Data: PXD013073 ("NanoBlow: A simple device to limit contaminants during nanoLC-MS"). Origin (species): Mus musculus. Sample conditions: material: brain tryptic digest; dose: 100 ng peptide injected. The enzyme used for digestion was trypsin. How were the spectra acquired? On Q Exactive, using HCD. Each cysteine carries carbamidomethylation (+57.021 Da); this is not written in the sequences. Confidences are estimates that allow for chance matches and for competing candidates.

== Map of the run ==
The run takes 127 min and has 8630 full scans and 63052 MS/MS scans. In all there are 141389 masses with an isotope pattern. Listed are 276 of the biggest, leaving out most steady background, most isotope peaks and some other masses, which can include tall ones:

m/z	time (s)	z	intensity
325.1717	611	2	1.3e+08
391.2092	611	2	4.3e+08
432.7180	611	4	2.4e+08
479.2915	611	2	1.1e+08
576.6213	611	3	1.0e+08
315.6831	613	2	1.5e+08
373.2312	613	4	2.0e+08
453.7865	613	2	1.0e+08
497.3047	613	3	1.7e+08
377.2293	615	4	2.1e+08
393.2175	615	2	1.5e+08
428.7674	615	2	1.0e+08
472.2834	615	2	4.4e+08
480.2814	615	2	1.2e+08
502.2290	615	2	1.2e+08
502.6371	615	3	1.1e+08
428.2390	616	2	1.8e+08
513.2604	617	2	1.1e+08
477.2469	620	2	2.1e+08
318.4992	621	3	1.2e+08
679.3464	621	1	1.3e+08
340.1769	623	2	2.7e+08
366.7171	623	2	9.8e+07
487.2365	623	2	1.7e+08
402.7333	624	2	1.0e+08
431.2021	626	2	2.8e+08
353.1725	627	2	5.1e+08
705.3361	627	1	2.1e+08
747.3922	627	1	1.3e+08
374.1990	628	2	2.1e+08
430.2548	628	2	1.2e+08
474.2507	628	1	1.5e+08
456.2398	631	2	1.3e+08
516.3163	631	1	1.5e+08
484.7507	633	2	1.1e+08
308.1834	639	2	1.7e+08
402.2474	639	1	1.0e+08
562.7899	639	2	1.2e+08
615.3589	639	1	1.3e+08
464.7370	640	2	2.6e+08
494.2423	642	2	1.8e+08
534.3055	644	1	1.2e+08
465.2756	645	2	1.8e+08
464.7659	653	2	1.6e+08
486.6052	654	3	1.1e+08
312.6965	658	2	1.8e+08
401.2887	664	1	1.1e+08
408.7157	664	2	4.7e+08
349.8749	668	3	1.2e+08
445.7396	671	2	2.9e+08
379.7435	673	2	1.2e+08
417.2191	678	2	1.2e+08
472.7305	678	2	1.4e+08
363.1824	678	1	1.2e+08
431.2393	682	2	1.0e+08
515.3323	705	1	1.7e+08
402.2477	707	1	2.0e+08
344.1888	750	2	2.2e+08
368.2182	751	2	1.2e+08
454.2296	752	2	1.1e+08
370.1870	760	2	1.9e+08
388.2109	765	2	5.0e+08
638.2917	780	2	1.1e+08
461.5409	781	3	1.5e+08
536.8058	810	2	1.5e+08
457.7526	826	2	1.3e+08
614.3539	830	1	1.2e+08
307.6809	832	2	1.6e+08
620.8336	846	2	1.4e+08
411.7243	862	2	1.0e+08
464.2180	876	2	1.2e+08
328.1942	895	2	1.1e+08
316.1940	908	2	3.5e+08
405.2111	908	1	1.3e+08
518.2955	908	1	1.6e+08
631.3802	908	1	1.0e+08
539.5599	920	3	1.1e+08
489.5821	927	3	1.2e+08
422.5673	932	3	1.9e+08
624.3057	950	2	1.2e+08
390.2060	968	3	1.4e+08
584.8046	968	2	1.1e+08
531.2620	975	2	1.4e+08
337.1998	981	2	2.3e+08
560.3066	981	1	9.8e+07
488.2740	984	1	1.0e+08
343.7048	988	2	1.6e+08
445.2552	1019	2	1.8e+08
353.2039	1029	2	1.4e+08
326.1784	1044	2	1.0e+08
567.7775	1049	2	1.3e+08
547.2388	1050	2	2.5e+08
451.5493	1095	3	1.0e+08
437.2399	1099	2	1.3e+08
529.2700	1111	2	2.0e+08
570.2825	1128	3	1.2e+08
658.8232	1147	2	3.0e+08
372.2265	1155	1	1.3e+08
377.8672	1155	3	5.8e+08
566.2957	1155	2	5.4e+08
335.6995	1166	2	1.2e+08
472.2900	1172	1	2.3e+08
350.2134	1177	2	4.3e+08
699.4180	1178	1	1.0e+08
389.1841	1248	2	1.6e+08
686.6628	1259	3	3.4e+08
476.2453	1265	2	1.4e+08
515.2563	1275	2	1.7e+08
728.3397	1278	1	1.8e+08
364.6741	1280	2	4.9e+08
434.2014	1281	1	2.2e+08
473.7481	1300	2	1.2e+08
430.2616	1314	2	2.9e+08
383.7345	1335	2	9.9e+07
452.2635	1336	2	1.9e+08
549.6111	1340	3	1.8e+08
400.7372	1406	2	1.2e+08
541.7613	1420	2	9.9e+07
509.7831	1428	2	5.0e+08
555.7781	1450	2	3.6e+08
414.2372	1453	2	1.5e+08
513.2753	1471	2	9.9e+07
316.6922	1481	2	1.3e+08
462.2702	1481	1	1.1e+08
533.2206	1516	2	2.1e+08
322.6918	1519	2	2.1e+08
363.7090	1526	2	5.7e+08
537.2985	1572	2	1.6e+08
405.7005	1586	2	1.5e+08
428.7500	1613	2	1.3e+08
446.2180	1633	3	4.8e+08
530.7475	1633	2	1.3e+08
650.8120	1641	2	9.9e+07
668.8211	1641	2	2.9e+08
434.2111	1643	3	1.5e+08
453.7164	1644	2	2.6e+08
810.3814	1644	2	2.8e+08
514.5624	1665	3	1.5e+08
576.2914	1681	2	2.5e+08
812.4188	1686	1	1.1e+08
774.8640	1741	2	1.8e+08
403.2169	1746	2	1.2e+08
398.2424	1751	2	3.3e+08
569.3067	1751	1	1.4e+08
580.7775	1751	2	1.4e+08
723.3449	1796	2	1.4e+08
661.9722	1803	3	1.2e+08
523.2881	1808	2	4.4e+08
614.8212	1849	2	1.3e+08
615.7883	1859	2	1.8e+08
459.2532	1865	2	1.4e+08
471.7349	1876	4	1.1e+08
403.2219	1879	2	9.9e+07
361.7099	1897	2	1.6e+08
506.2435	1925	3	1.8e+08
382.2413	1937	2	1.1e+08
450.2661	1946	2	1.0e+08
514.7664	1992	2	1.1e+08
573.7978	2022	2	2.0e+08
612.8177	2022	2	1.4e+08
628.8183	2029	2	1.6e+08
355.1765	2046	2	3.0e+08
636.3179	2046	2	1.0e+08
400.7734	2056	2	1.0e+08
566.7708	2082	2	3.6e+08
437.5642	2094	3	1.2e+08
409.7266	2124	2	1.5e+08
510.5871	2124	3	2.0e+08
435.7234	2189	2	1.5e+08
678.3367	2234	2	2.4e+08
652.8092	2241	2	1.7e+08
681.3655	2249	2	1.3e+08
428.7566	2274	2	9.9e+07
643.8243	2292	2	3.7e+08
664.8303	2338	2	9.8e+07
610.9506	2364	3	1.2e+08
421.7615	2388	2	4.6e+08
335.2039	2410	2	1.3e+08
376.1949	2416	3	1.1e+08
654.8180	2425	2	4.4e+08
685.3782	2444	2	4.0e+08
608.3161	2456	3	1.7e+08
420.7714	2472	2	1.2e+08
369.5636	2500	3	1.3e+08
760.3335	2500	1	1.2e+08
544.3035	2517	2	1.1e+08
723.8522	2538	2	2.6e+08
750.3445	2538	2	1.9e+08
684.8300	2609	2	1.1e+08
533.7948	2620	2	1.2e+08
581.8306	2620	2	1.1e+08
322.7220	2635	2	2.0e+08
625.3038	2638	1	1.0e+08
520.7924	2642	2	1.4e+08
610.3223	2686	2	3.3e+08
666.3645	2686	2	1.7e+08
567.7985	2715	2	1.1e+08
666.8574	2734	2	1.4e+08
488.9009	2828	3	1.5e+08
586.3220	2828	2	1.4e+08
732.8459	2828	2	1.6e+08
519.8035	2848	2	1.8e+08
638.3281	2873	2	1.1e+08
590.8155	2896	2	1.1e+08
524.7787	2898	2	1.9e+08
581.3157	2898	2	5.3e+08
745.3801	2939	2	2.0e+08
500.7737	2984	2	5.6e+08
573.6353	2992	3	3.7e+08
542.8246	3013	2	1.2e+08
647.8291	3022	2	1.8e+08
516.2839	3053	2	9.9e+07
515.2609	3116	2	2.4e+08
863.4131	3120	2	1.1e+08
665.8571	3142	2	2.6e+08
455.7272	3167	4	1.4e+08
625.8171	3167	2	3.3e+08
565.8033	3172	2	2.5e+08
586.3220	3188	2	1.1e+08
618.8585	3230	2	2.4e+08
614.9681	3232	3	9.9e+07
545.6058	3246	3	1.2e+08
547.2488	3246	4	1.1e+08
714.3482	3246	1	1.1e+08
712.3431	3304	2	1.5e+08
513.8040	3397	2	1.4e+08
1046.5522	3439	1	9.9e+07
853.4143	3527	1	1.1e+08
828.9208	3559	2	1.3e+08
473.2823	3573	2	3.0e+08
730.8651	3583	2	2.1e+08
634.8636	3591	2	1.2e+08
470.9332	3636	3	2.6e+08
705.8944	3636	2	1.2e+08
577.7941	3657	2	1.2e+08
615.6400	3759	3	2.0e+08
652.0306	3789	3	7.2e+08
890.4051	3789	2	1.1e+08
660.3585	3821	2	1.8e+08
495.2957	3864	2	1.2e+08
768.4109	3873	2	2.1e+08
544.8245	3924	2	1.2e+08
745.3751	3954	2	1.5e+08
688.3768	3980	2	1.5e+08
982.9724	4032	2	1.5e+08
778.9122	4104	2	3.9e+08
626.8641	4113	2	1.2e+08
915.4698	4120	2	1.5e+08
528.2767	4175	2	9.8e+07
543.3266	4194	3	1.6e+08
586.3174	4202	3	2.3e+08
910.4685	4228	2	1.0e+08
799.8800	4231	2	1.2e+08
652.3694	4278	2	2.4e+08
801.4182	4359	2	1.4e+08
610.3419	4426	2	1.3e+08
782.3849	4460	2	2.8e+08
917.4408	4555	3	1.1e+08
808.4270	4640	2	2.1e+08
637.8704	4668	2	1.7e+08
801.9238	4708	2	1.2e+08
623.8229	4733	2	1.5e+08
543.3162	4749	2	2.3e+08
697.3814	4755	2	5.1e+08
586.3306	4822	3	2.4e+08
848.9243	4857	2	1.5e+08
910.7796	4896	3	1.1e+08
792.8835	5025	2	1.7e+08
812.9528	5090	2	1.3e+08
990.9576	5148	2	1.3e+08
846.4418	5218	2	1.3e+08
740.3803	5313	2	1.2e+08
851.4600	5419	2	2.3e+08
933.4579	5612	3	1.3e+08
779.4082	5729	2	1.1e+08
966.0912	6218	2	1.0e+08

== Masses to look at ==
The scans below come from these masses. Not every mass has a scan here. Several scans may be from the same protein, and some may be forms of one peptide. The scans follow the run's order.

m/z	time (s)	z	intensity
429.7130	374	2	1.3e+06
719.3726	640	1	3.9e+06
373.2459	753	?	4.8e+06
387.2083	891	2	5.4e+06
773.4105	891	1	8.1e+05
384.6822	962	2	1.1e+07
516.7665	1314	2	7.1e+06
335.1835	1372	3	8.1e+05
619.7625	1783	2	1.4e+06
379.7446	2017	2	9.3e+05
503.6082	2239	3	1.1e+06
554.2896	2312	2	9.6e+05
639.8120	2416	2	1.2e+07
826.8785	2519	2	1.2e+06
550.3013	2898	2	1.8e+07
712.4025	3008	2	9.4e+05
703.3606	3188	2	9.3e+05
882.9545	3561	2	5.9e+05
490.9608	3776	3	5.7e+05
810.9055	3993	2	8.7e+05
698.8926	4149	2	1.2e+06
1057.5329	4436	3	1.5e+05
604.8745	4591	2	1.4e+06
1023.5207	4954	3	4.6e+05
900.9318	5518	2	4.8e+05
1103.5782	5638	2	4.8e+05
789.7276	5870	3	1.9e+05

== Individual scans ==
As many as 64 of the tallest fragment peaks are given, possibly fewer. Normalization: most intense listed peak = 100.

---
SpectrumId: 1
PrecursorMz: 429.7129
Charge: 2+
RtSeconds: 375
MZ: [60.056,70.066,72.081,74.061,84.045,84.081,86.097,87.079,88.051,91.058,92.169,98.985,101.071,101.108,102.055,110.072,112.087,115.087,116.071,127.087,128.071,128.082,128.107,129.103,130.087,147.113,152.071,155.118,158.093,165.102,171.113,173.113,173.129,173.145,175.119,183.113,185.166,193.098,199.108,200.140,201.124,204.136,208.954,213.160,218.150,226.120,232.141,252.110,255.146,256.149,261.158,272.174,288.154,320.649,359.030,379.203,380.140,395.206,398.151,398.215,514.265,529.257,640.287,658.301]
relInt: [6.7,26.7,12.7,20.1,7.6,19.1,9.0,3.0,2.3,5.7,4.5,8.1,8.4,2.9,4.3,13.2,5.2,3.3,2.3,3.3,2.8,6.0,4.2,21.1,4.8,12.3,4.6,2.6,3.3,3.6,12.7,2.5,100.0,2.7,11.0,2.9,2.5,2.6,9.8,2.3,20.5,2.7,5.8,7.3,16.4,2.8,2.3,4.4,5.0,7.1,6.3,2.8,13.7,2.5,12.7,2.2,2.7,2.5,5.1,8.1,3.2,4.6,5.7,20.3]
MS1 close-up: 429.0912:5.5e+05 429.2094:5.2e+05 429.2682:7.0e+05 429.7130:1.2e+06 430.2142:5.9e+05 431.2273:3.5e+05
First choice: TVEMHNK
Reliability: confident, 99%
From: Hexokinase-1 (Hk1, P17710)
Peak annotations: 173.13 is a2, 129.10 is y1-18, 201.12 is b2, 658.30 is y5, 74.06 is a1, 84.08 is imm K-17, 110.07 is imm H, 72.08 is imm V, 147.11 is y1, 398.22 is y3, 84.05 is imm E-18, 261.16 is y2, 640.29 is y5-18, 398.15 is int. EMH, 130.09 is y1-17, 529.26 is y4, 252.11 is int. HN, 102.06 is imm E, 183.11 is b2-18, 101.11 is imm K, 380.14 is int. EMH-18, 320.65 is y5-18^2+

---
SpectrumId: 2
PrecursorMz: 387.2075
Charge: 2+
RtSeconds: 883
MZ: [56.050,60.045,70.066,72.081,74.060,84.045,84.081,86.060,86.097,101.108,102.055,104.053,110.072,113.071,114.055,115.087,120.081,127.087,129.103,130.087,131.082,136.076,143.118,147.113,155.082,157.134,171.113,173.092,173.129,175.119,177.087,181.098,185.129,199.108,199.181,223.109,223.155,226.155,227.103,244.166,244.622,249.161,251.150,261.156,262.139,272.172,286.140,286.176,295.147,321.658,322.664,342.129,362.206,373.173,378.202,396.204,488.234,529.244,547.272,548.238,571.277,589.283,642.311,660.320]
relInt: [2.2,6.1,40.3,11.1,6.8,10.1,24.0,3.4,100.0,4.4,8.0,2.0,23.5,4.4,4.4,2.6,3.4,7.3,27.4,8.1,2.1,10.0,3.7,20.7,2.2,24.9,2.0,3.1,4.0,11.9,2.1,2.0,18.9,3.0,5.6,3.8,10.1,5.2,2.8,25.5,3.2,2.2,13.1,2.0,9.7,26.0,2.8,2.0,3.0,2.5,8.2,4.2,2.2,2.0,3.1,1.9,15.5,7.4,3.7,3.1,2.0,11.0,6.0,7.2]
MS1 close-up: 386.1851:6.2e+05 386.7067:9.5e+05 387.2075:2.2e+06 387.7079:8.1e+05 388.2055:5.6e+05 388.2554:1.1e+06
First choice: LATPEDK
Reliability: confident, 99%
From: Septin-5 (Septin5, Q9Z2Q6) (or a close relative)
Peak annotations: 86.10 is imm L/I, 70.07 is imm P, 129.10 is y1-18, 157.13 is a2, 84.08 is imm K-17, 147.11 is y1, 185.13 is b2, 488.23 is y4, 589.28 is y5, 84.05 is imm E-18, 262.14 is y2, 130.09 is y1-17, 102.06 is imm E, 660.32 is y6, 74.06 is imm T, 642.31 is y6-18, 101.11 is imm K, 342.13 is int. PED, 244.62 is y4^2+, 378.20 is parent-18^2+, 173.09 is int. AT, 295.15 is y5^2+, 199.11 is int. TP, 286.14 is y5-18^2+, 227.10 is int. PE, 321.66 is y6-18^2+, 155.08 is int. AT-18, 286.18 is b3, 373.17 is y3-18, 571.28 is y5-18, 181.10 is int. TP-18, 171.11 is int. TP-28

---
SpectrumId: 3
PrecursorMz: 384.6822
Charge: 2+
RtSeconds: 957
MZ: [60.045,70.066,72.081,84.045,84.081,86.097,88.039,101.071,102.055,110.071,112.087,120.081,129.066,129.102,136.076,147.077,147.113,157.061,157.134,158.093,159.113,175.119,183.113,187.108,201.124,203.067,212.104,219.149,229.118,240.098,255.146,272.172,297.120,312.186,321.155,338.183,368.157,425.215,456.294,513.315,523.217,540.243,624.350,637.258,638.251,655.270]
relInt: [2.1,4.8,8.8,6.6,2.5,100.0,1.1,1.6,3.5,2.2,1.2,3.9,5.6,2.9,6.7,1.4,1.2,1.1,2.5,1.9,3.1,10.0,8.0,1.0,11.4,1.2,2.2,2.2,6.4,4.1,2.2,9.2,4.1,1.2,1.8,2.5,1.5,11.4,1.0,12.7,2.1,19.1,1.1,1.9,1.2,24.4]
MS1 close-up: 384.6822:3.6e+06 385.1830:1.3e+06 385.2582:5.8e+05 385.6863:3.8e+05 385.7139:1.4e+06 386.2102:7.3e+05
First choice: not identified

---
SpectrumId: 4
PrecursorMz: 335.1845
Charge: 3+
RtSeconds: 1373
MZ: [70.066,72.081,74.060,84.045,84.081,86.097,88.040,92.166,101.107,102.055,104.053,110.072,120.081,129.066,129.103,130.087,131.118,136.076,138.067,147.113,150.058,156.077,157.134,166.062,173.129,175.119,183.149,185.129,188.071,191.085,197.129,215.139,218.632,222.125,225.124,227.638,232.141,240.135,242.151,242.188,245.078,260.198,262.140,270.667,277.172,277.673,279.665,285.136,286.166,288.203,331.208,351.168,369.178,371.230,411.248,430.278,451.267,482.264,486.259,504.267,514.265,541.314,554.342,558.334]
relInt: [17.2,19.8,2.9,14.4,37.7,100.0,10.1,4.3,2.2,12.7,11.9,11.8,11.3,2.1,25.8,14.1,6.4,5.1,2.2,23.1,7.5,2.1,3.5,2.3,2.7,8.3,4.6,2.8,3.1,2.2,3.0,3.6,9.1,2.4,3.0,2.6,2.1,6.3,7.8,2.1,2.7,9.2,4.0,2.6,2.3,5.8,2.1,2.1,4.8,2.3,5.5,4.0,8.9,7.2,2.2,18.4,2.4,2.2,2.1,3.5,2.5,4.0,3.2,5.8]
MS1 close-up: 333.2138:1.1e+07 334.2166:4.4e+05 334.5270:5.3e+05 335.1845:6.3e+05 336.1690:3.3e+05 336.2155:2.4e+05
First choice: ISGLEEDLK
Reliability: fairly confident, 95%
From: Rho-associated protein kinase 2 (Rock2, P70336)
Peak annotations: 86.10 is imm L/I, 84.08 is imm K-17, 129.10 is y1-18, 147.11 is y1, 84.05 is imm E-18, 130.09 is y1-17, 102.06 is imm E, 88.04 is imm D, 260.20 is y2, 371.23 is b4, 240.14 is b3-18, 504.27 is y4, 74.06 is y1^2+, 173.13 is a2, 101.11 is imm K, 482.26 is b5-18, 486.26 is y4-18, 242.19 is y2-18

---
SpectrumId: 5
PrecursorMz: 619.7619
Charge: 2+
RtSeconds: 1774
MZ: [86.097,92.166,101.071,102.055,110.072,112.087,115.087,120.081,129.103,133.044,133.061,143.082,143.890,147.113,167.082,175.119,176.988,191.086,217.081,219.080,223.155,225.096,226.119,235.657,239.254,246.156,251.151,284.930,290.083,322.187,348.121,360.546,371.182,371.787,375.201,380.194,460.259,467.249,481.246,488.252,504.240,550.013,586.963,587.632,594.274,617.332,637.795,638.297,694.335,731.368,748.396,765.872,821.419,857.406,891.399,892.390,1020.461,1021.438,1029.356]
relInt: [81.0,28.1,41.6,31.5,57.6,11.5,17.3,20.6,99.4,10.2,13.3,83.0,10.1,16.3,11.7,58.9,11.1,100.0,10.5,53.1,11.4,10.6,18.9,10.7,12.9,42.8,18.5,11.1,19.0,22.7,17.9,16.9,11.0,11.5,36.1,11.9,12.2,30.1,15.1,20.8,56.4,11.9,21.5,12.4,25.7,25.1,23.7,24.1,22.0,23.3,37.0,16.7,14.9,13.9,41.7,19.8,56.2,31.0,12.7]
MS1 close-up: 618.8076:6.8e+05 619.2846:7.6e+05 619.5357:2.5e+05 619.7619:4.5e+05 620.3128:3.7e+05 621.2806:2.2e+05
First choice: SMECNLEEAR
Reliability: confident, 99%
From: Homer protein homolog 3 (Homer3, Q99JP6)
Peak annotations: 191.09 is a2, 86.10 is imm L/I, 175.12 is y1, 504.24 is y4, 219.08 is b2, 246.16 is y2, 891.40 is y7, 375.20 is y3, 102.06 is imm E, 617.33 is y5, 731.37 is y6, 348.12 is b3, 112.09 is imm R-17, 133.04 is imm C(cam)

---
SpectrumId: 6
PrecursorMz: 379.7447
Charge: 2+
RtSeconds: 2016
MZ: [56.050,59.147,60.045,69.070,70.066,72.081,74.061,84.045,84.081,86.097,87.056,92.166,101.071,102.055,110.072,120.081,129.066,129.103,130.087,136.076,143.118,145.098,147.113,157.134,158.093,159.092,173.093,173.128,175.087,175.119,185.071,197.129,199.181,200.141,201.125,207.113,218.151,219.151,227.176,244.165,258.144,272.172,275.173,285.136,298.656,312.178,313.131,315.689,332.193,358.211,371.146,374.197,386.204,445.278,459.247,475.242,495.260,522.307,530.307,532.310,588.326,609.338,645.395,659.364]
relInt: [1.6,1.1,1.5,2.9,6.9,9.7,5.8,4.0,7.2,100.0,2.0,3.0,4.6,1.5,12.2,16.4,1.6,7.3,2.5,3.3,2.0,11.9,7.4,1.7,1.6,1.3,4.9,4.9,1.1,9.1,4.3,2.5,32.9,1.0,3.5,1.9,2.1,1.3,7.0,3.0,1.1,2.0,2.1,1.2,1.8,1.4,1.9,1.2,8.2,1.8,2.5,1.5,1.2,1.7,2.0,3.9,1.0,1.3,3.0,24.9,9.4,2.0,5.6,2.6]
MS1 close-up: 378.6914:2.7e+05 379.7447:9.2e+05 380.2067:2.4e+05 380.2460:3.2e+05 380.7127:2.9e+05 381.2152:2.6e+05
First choice: IISIGGAK
Reliability: confident, 99%
From: Homer protein homolog 3 (Homer3, Q99JP6)
Peak annotations: 86.10 is imm L/I, 199.18 is a2, 532.31 is y6, 332.19 is y4, 147.11 is y1, 129.10 is y1-18, 84.08 is imm K-17, 227.18 is b2, 645.40 is y7, 101.07 is int. GA-28, 201.13 is y2-17, 130.09 is y1-17, 218.15 is y2, 275.17 is y3, 445.28 is y5, 129.07 is int. GA, 60.05 is imm S, 258.14 is y3-17, 200.14 is y2-18

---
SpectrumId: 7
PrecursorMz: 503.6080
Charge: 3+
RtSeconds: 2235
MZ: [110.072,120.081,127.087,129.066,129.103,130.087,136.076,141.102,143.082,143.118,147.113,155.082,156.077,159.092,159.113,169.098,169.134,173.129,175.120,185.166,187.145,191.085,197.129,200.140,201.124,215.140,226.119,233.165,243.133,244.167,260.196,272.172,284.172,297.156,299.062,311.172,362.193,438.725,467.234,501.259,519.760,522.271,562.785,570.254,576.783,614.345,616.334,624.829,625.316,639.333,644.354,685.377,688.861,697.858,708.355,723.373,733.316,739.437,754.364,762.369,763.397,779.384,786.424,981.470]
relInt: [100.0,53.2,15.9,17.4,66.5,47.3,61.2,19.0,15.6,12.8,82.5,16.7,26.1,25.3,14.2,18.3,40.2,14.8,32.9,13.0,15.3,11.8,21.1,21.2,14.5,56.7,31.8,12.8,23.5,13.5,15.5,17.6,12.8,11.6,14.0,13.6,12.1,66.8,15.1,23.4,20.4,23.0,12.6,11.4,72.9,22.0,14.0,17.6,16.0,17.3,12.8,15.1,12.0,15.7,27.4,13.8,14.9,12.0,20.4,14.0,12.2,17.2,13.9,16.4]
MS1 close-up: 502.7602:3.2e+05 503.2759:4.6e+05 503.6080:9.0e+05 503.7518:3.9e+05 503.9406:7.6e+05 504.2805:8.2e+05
First choice: RCLALATHDNPLK
Reliability: confident, 99%
From: Sarcoplasmic/endoplasmic reticulum calcium ATPase 2 (Atp2a2, O55143)
Peak annotations: 110.07 is imm H, 147.11 is y1, 576.78 is b10^2+, 129.10 is y1-18, 130.09 is y1-17, 501.26 is b4, 614.35 is b5, 519.76 is b9^2+, 625.32 is b11^2+, 260.20 is y2, 685.38 is b6, 786.42 is b7, 723.37 is y6, 362.19 is y6^2+

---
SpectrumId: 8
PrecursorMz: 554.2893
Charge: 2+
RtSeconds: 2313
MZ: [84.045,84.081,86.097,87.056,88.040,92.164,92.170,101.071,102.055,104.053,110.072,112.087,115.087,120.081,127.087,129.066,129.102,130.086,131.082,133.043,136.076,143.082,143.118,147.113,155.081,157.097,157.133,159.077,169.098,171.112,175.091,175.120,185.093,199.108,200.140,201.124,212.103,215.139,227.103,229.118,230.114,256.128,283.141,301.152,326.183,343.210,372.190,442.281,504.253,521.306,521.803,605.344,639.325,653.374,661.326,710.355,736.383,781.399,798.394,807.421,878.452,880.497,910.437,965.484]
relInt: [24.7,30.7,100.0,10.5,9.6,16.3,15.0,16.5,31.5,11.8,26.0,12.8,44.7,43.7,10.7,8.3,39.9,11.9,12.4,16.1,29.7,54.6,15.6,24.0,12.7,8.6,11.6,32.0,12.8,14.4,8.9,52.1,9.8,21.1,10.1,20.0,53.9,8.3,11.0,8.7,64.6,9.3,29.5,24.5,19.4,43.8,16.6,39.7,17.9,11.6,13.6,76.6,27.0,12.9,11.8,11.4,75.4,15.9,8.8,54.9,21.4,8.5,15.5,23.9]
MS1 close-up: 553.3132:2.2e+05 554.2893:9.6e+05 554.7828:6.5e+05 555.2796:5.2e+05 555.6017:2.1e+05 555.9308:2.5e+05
First choice: AASAAMYVPAR
Reliability: confident, 99%
From: SH3 and multiple ankyrin repeat domains protein 1 (Shank1, D3YZU1)
Peak annotations: 605.34 is y5, 736.38 is y6, 230.11 is b3, 807.42 is y7, 143.08 is b2, 212.10 is b3-18, 175.12 is y1, 115.09 is a2, 343.21 is y3, 442.28 is y4, 159.08 is int. AS, 136.08 is imm Y, 283.14 is b4-18, 301.15 is b4, 965.48 is y9, 878.45 is y8, 326.18 is y3-17, 372.19 is b5, 169.10 is int. PA, 112.09 is imm R-17, 131.08 is int. AS-28, 104.05 is imm M

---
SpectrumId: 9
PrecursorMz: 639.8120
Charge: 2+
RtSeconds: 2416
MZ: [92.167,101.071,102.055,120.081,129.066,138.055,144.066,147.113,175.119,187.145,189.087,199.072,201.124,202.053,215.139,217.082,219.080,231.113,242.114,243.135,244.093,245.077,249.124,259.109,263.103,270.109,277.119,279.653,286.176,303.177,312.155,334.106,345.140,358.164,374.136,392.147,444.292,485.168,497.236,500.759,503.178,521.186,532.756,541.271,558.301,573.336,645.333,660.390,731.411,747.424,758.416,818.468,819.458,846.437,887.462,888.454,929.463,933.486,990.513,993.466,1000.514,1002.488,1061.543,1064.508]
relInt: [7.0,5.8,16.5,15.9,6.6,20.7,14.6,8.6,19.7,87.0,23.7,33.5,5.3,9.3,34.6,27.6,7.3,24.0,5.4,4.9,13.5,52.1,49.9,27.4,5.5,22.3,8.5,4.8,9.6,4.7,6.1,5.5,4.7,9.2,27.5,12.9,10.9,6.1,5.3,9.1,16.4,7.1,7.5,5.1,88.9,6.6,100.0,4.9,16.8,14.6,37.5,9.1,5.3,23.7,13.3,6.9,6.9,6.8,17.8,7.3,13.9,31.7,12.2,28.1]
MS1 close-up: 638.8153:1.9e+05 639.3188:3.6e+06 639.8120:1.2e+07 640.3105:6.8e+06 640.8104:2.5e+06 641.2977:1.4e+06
First choice: EFDELSPSAQR
Reliability: fairly confident, 90%
From: Sarcoplasmic/endoplasmic reticulum calcium ATPase 2 (Atp2a2, O55143)
Peak annotations: 645.33 is y6, 558.30 is y5, 245.08 is int. DE, 249.12 is a2, 758.42 is y7, 215.14 is int. EL-28, 1002.49 is y9, 217.08 is int. DE-28, 374.14 is b3-18, 259.11 is b2-18, 175.12 is y1, 102.06 is a1, 503.18 is b4-18, 120.08 is imm F, 887.46 is y8, 392.15 is b3, 358.16 is int. DEL, 277.12 is b2, 521.19 is b4, 101.07 is imm Q, 263.10 is int. FD, 201.12 is int. LS, 541.27 is y5-17, 243.14 is int. EL, 279.65 is y5^2+, 303.18 is y2

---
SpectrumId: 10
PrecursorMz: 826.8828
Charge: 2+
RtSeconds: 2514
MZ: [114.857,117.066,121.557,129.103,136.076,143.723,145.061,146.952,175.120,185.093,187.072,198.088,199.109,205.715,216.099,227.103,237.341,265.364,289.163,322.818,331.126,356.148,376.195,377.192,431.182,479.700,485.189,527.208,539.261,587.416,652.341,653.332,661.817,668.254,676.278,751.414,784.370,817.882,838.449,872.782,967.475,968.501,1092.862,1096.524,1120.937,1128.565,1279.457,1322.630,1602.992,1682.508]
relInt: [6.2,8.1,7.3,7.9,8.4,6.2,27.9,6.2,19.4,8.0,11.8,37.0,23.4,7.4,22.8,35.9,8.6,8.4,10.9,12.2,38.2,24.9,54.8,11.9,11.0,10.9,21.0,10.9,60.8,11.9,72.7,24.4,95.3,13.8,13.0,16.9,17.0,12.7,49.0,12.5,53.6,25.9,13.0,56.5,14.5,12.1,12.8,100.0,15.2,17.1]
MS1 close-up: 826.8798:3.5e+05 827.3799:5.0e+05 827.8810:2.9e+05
First choice: GSADPEEESVLYSNR
Reliability: confident, 99%
From: Mitochondrial import receptor subunit TOM34 (Tomm34, Q9CYG7)
Peak annotations: 1322.63 is y11, 661.82 is y11^2+, 652.34 is y5, 539.26 is y4, 1096.52 is y9, 376.20 is y3, 838.45 is y7, 331.13 is b4, 198.09 is b3-18, 227.10 is int. PE, 145.06 is b2, 356.15 is int. PEE, 199.11 is int. PE-28, 216.10 is b3, 485.19 is int. PEEE, 175.12 is y1, 751.41 is y6, 668.25 is b7-18, 187.07 is int. AD, 289.16 is y2, 136.08 is imm Y, 117.07 is a2

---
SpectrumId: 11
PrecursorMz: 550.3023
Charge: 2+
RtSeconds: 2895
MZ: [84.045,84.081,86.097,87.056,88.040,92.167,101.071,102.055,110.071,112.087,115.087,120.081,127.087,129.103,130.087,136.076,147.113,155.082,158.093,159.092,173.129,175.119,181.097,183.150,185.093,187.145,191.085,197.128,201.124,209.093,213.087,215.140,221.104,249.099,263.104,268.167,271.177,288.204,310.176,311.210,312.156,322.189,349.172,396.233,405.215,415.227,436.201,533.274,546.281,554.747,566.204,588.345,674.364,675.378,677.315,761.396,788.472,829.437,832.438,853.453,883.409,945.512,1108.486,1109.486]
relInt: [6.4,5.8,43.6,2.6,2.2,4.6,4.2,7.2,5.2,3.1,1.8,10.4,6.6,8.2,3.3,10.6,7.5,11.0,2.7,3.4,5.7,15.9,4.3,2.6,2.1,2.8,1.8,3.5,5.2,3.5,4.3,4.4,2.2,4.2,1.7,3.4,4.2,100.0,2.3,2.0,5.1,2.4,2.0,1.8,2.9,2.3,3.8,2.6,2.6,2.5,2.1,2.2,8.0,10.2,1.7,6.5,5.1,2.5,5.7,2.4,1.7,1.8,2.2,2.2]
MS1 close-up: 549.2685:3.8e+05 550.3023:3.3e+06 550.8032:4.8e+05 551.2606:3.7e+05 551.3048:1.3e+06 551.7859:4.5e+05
First choice: GPLASPAFSPR
Reliability: confident, 99%
From: SH3 and multiple ankyrin repeat domains protein 3 (Shank3, Q4ACU6)
Peak annotations: 86.10 is imm L/I, 175.12 is y1, 155.08 is b2, 120.08 is imm F, 674.36 is y6, 127.09 is a2, 761.40 is y7, 832.44 is y8, 268.17 is b3, 112.09 is imm R-17, 158.09 is y1-17, 945.51 is y9

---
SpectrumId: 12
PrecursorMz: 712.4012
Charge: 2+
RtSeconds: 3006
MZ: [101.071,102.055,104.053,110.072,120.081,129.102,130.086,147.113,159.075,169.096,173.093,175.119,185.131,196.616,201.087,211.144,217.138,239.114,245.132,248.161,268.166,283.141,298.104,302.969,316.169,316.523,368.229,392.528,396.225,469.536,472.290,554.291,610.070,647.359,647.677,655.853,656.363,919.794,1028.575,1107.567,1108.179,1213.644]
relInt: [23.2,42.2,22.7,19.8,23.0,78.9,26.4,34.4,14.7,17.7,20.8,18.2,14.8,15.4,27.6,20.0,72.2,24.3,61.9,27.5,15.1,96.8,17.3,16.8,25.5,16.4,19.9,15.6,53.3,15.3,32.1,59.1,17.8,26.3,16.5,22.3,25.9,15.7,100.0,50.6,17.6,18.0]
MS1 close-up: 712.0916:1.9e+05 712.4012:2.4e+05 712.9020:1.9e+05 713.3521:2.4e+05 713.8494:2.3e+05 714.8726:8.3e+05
First choice: LPGQPNGLGAASITK
Reliability: confident, 99%
From: F-box/LRR-repeat protein 16 (Fbxl16, A2RT62)
Peak annotations: 1028.58 is y11, 283.14 is int. PGQ, 129.10 is y1-18, 396.23 is b4, 147.11 is y1, 248.16 is y2, 130.09 is y1-17, 101.07 is imm Q, 655.85 is y14^2+, 211.14 is b2, 368.23 is a4, 1213.64 is y13, 268.17 is b3

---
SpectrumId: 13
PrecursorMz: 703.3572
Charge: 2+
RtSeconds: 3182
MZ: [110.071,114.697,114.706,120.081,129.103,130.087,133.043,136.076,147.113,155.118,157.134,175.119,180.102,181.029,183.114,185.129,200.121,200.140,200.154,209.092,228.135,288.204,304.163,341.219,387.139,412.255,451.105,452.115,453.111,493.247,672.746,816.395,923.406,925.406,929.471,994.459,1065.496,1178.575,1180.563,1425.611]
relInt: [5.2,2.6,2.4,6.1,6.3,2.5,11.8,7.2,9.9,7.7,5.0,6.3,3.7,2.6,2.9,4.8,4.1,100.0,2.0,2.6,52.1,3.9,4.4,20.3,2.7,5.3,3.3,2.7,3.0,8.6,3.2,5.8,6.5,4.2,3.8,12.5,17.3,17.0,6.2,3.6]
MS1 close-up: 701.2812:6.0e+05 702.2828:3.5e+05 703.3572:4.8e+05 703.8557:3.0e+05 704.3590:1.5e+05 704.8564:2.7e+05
First choice: NLIAIGFNWDDK
Reliability: fairly confident, 90%
From: Pluripotency associated transcript 25 (Platr25, A0A1Y7VIZ1)
Peak annotations: 200.14 is a2, 228.14 is b2, 341.22 is b3, 1065.50 is y9, 1178.58 is y10, 994.46 is y8, 147.11 is y1, 129.10 is y1-18, 120.08 is imm F, 412.26 is b4, 157.13 is int. IA-28, 185.13 is int. IA, 130.09 is y1-17

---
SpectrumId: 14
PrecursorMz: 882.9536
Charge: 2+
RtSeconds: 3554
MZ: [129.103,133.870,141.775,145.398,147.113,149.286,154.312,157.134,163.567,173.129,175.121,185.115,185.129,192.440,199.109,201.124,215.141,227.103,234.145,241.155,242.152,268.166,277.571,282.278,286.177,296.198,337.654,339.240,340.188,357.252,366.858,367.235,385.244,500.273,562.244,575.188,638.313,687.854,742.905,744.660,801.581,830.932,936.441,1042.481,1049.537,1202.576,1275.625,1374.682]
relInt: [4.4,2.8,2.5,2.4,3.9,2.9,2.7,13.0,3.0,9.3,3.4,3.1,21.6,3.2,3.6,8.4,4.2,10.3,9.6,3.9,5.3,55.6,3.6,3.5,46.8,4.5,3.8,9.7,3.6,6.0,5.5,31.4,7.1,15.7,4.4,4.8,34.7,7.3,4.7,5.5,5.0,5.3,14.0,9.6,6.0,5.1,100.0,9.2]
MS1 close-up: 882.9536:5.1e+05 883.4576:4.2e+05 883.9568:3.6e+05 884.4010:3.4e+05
First choice: LATVDGDKVQLEDFSK
Reliability: fairly confident, 90%
From: EF-hand calcium binding domain 3 (Efcab3, A0A1D5RLM8)
Peak annotations: 268.17 is b3-18, 286.18 is b3, 367.24 is b4-18, 185.13 is b2, 500.27 is b5, 157.13 is a2, 234.15 is y2, 385.24 is b4, 357.25 is a4, 129.10 is y1-18, 147.11 is y1

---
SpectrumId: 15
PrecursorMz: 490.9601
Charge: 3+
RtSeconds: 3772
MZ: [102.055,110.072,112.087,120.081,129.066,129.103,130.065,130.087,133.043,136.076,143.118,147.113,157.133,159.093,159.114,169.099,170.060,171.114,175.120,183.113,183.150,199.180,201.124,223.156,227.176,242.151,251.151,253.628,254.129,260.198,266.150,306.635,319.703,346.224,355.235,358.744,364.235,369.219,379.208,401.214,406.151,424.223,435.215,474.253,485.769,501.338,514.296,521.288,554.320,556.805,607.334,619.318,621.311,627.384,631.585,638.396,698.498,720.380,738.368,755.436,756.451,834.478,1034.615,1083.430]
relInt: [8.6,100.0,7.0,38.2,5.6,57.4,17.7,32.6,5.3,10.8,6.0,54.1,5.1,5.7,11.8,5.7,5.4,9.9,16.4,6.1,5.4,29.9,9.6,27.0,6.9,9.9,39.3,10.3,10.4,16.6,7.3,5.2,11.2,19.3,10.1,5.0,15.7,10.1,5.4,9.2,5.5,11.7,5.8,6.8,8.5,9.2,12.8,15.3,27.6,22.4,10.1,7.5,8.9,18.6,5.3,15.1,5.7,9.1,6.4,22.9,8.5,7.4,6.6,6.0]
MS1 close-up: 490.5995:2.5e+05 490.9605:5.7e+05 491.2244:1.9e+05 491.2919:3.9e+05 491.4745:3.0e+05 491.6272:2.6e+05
First choice: HLLPCVIHAAVLK
Reliability: confident, 99%
From: Rab3 GTPase-activating protein catalytic subunit (Rab3gap1, Q80UJ7)
Peak annotations: 110.07 is imm H, 129.10 is y1-18, 147.11 is y1, 251.15 is b2, 130.09 is y1-17, 199.18 is int. LL-28, 554.32 is y10^2+, 223.16 is a2, 556.81 is b10^2+, 346.22 is b3-18, 260.20 is y2, 364.24 is b3, 521.29 is b9^2+, 638.40 is y6, 319.70 is y6^2+, 355.24 is int. AAVL, 242.15 is int. AAV, 171.11 is int. AV, 501.34 is y5, 720.38 is b6, 621.31 is b5, 485.77 is b8^2+, 227.18 is int. LL, 143.12 is int. AV-28, 379.21 is int. HAAV, 133.04 is imm C(cam)

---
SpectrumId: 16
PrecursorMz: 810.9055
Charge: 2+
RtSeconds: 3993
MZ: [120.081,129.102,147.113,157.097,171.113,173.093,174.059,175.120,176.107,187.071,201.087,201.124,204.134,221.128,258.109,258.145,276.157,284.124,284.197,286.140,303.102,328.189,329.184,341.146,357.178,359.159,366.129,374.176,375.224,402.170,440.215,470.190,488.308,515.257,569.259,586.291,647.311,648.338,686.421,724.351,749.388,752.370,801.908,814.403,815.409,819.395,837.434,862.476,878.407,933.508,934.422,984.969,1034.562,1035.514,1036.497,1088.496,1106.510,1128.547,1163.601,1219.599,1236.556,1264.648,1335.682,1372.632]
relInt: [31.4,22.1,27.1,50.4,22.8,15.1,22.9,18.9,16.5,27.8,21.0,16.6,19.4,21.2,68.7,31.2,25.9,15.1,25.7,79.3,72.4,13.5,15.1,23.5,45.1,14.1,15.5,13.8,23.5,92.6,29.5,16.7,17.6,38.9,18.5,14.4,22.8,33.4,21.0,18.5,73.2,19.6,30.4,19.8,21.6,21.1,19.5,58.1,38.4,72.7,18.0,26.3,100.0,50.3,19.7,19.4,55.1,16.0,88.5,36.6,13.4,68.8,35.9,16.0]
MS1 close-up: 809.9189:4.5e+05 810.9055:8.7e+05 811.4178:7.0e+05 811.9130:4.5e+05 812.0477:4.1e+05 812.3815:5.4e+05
First choice: VGEATETALTCLVEK
Reliability: fairly confident, 90%
From: Sarcoplasmic/endoplasmic reticulum calcium ATPase 2 (Atp2a2, O55143) (or a close relative)
Peak annotations: 1034.56 is y9, 1163.60 is y10, 286.14 is b3, 749.39 is y6, 933.51 is y8, 1264.65 is y11, 258.11 is int. GEA, 862.48 is y7, 157.10 is b2, 357.18 is b4, 1335.68 is y12, 648.34 is y5, 258.15 is a3, 801.91 is parent-18^2+, 440.22 is b5-18, 187.07 is int. GE, 147.11 is y1, 276.16 is y2, 375.22 is y3, 129.10 is a2, 201.09 is int. EA, 752.37 is y14-18^2+, 724.35 is y13-17^2+, 569.26 is b6-18, 488.31 is y4, 329.18 is a4, 173.09 is int. AT, 359.16 is int. GEAT

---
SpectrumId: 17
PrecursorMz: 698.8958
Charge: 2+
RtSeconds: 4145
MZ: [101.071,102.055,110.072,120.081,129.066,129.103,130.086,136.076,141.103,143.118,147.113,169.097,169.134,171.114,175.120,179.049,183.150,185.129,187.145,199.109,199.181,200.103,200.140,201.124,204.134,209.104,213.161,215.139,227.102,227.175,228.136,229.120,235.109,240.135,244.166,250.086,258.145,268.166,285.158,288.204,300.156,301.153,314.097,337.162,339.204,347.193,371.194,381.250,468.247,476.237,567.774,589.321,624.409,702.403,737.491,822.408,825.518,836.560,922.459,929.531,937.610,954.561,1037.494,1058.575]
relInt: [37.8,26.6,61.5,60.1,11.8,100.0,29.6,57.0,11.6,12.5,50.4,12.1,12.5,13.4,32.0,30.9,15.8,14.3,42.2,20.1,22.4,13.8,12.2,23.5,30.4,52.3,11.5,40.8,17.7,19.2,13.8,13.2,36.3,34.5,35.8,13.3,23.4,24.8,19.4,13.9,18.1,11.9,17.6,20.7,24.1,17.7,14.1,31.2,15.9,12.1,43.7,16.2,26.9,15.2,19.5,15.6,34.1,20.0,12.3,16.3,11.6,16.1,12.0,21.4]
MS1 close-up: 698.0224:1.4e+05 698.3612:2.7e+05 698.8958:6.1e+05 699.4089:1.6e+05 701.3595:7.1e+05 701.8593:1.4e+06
First choice: [Gln->pyro-Glu]-QKVENLLLEAEK
Reliability: confident, 99%
From: Rho-associated protein kinase 2 (Rock2, P70336)
Peak annotations: 129.10 is y1-18, 147.11 is y1, 101.07 is imm Q, 240.14 is b2, 130.09 is y1-17, 102.06 is imm E, 339.20 is b3, 258.15 is y2-18, 1058.58 is y9, 347.19 is y3, 929.53 is y8, 589.32 is y5, 468.25 is b4, 702.40 is y6, 476.24 is y4

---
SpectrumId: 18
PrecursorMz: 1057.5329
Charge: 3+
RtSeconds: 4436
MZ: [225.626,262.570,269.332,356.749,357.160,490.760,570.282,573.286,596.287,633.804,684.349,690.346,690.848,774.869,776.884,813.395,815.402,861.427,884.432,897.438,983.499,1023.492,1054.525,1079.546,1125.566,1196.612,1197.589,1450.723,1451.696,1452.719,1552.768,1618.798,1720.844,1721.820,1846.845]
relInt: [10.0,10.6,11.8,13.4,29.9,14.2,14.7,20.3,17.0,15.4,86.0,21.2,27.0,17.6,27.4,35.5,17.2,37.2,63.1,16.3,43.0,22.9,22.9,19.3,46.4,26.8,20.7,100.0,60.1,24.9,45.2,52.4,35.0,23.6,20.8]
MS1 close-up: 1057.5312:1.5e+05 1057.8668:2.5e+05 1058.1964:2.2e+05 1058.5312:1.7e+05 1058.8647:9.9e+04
First choice: LGAEEERPGTPELAPAPMQAAAVAEPMPSPR
Reliability: fairly confident, 90%
From: SH3 and multiple ankyrin repeat domains protein 3 (Shank3, Q4ACU6)
Peak annotations: 1450.72 is b14, 684.35 is y6, 884.43 is y8, 1618.80 is b16, 1125.57 is y11, 1552.77 is y15, 983.50 is y9, 813.40 is y7, 1720.84 is y17, 357.16 is int. PMQ, 776.88 is y15^2+, 690.85 is b13^2+ isotope, 1196.61 is y12, 1023.49 is b20^2+, 1054.53 is y10, 690.35 is b13^2+, 596.29 is int. PAPMQA, 633.80 is b12^2+

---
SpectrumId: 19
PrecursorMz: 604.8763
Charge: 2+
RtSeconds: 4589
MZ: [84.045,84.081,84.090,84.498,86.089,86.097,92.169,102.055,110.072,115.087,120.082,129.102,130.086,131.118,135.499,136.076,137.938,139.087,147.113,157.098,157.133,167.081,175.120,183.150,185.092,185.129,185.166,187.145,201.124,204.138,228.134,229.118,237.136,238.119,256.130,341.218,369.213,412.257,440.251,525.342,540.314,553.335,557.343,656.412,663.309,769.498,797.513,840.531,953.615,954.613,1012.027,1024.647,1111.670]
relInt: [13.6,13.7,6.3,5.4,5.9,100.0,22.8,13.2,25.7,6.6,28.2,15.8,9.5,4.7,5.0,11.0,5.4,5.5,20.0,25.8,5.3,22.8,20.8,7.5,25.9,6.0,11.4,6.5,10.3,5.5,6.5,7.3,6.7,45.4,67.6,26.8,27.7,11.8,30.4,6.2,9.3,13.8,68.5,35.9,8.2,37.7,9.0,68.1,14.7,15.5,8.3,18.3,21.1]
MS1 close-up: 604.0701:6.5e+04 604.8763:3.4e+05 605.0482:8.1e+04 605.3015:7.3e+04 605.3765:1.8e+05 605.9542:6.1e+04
First choice: PSALALVPLTAR
Reliability: confident, 99%
From: Coiled-coil domain-containing protein 177 (Ccdc177, Q3UHB8)
Peak annotations: 86.10 is imm L/I, 557.34 is y5, 840.53 is y8, 256.13 is b3, 238.12 is b3-18, 769.50 is y7, 656.41 is y6, 440.25 is b5, 369.21 is b4, 341.22 is a4, 185.09 is b2, 157.10 is a2, 167.08 is b2-18, 175.12 is y1, 1024.65 is y10, 954.61 is y9 isotope, 953.62 is y9, 553.34 is b6, 412.26 is y8-17^2+, 540.31 is y5-17, 228.13 is a3, 525.34 is a6, 185.13 is int. AL, 157.13 is int. AL-28

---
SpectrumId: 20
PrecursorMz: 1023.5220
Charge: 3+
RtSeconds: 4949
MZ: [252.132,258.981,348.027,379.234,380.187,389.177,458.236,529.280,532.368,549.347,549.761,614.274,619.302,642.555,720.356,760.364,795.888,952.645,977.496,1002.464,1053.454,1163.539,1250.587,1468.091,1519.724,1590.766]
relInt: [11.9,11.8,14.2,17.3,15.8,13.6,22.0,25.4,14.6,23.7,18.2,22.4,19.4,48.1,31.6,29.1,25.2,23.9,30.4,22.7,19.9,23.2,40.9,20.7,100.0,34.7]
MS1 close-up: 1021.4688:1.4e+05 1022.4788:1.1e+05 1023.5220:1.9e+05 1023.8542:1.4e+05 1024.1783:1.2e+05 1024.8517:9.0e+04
First choice: SALWAAQSDAPPLAVAPTASDAASVTGEQASK
Reliability: fairly confident, 90%
From: Ankyrin-2 (Ank2, Q8C8R3)
Peak annotations: 1519.72 is y16, 1250.59 is y13, 1590.77 is y17, 720.36 is y7, 977.50 is y10, 760.36 is y16^2+, 529.28 is b5, 795.89 is y17^2+, 1163.54 is y12, 458.24 is b4, 619.30 is y6, 379.23 is int. APPL

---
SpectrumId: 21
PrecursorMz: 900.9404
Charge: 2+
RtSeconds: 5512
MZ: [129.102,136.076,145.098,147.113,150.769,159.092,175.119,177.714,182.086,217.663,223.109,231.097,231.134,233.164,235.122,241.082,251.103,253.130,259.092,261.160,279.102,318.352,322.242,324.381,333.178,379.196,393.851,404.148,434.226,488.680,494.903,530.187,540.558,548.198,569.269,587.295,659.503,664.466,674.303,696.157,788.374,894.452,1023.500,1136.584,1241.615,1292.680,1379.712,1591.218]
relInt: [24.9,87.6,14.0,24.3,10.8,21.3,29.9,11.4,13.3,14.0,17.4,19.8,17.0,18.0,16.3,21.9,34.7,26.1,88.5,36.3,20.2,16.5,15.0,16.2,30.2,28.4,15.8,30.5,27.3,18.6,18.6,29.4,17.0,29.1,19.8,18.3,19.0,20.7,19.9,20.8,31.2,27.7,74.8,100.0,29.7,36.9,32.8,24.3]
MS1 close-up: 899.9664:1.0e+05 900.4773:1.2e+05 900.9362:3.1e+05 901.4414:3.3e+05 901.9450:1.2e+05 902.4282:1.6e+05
First choice: EEYSGVIEEFLATGEK
Reliability: confident, 99%
From: Aminopeptidase B (Rnpep, Q8VCT3)
Peak annotations: 1136.58 is y10, 259.09 is b2, 136.08 is imm Y, 1023.50 is y9, 1292.68 is y12, 261.16 is int. FL, 251.10 is int. YS, 1379.71 is y13, 404.15 is b3-18, 333.18 is y3, 548.20 is b5-18, 894.45 is y8, 434.23 is y4, 129.10 is y1-18, 147.11 is y1, 241.08 is b2-18, 231.10 is a2, 233.16 is int. FL-28, 223.11 is int. YS-28

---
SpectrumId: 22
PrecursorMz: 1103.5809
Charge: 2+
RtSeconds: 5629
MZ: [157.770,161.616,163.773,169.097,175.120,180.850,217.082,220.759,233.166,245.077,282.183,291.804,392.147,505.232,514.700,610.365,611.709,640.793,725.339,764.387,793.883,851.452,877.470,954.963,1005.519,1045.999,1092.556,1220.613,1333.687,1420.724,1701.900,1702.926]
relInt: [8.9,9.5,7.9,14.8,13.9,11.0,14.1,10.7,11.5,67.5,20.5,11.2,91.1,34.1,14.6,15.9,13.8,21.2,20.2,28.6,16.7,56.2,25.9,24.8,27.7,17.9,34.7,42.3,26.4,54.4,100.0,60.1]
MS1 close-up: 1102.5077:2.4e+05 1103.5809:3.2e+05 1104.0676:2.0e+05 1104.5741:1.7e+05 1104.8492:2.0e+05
First choice: DEFLPALSLQSGALGGSSESLK
Reliability: fairly confident, 90%
From: Ankyrin-2 (Ank2, Q8C8R3)
Peak annotations: 1701.90 is y18, 392.15 is b3, 245.08 is b2, 851.45 is y18^2+, 1420.72 is y15, 1220.61 is y13, 1092.56 is y12, 505.23 is b4, 764.39 is y8, 1005.52 is y11, 1333.69 is y14, 877.47 is y9, 282.18 is int. LPA, 169.10 is int. PA, 217.08 is a2

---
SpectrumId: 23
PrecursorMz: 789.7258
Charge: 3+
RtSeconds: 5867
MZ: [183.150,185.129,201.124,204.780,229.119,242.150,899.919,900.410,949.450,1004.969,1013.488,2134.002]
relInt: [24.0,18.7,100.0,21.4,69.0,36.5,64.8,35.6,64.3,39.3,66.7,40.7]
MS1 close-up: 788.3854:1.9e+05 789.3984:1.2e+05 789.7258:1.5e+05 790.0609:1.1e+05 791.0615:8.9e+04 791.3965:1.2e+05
First choice: DLLQVSRPEFPWDN[Deamidated]IDMYK
Reliability: tentative, 50%
From: Proenkephalin-A (Penk, P22005), if the peptide is right
Peak annotations: 201.12 is a2, 229.12 is b2, 1013.49 is y16^2+, 899.92 is y14^2+, 949.45 is y15^2+, 1004.97 is y16-17^2+, 242.15 is int. LQ

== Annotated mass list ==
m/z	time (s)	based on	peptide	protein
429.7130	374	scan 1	TVEMHNK	Hk1
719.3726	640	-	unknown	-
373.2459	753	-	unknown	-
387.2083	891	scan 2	LATPEDK	Septin5 (or a close relative)
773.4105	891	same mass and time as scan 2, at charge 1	LATPEDK	Septin5 (or a close relative)
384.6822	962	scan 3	unknown	-
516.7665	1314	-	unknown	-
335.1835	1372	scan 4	ISGLEEDLK	Rock2
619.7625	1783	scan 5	SMECNLEEAR	Homer3
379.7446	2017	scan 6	IISIGGAK	Homer3
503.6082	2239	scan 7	RCLALATHDNPLK	Atp2a2
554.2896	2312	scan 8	AASAAMYVPAR	Shank1
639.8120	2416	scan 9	EFDELSPSAQR	Atp2a2
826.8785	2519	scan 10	GSADPEEESVLYSNR	Tomm34
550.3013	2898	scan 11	GPLASPAFSPR	Shank3
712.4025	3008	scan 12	LPGQPNGLGAASITK	Fbxl16
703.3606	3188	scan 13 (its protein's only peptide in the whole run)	NLIAIGFNWDDK	Platr25 (rests on one peptide)
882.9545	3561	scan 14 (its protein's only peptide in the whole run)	LATVDGDKVQLEDFSK	Efcab3 (rests on one peptide)
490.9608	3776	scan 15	HLLPCVIHAAVLK	Rab3gap1
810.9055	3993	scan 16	VGEATETALTCLVEK	Atp2a2 (or a close relative)
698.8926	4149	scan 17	[Gln->pyro-Glu]-QKVENLLLEAEK	Rock2
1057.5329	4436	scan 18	LGAEEERPGTPELAPAPMQAAAVAEPMPSPR	Shank3
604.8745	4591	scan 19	PSALALVPLTAR	Ccdc177
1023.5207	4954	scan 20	SALWAAQSDAPPLAVAPTASDAASVTGEQASK	Ank2
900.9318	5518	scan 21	EEYSGVIEEFLATGEK	Rnpep
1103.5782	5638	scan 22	DEFLPALSLQSGALGGSSESLK	Ank2
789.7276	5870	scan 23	DLLQVSRPEFPWDN[Deamidated]IDMYK (only a guess)	Penk, if the peptide is right

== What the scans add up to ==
- Scans 4 and 17: 2 peptides of Rho-associated protein kinase 2 (Rock2, P70336). These scans cover residues 648-656 and 748-759 of its 1388 residues.
- Scans 5 and 6: 2 peptides of Homer protein homolog 3 (Homer3, Q99JP6). These scans cover residues 50-57 and 308-317 of its 356 residues.
- Scans 7, 9 and 16: 3 peptides of Sarcoplasmic/endoplasmic reticulum calcium ATPase 2 (Atp2a2, O55143). These scans cover residues 437-451, 559-571 and 656-666 of its 1044 residues. 1 of the peptides could also come from a close relative.
- Scans 11 and 18: 2 peptides of SH3 and multiple ankyrin repeat domains protein 3 (Shank3, Q4ACU6). These scans cover residues 1155-1165 and 1225-1255 of its 1730 residues.
- Scans 20 and 22: 2 peptides of Ankyrin-2 (Ank2, Q8C8R3). These scans cover residues 2148-2169 and 2958-2989 of its 3898 residues.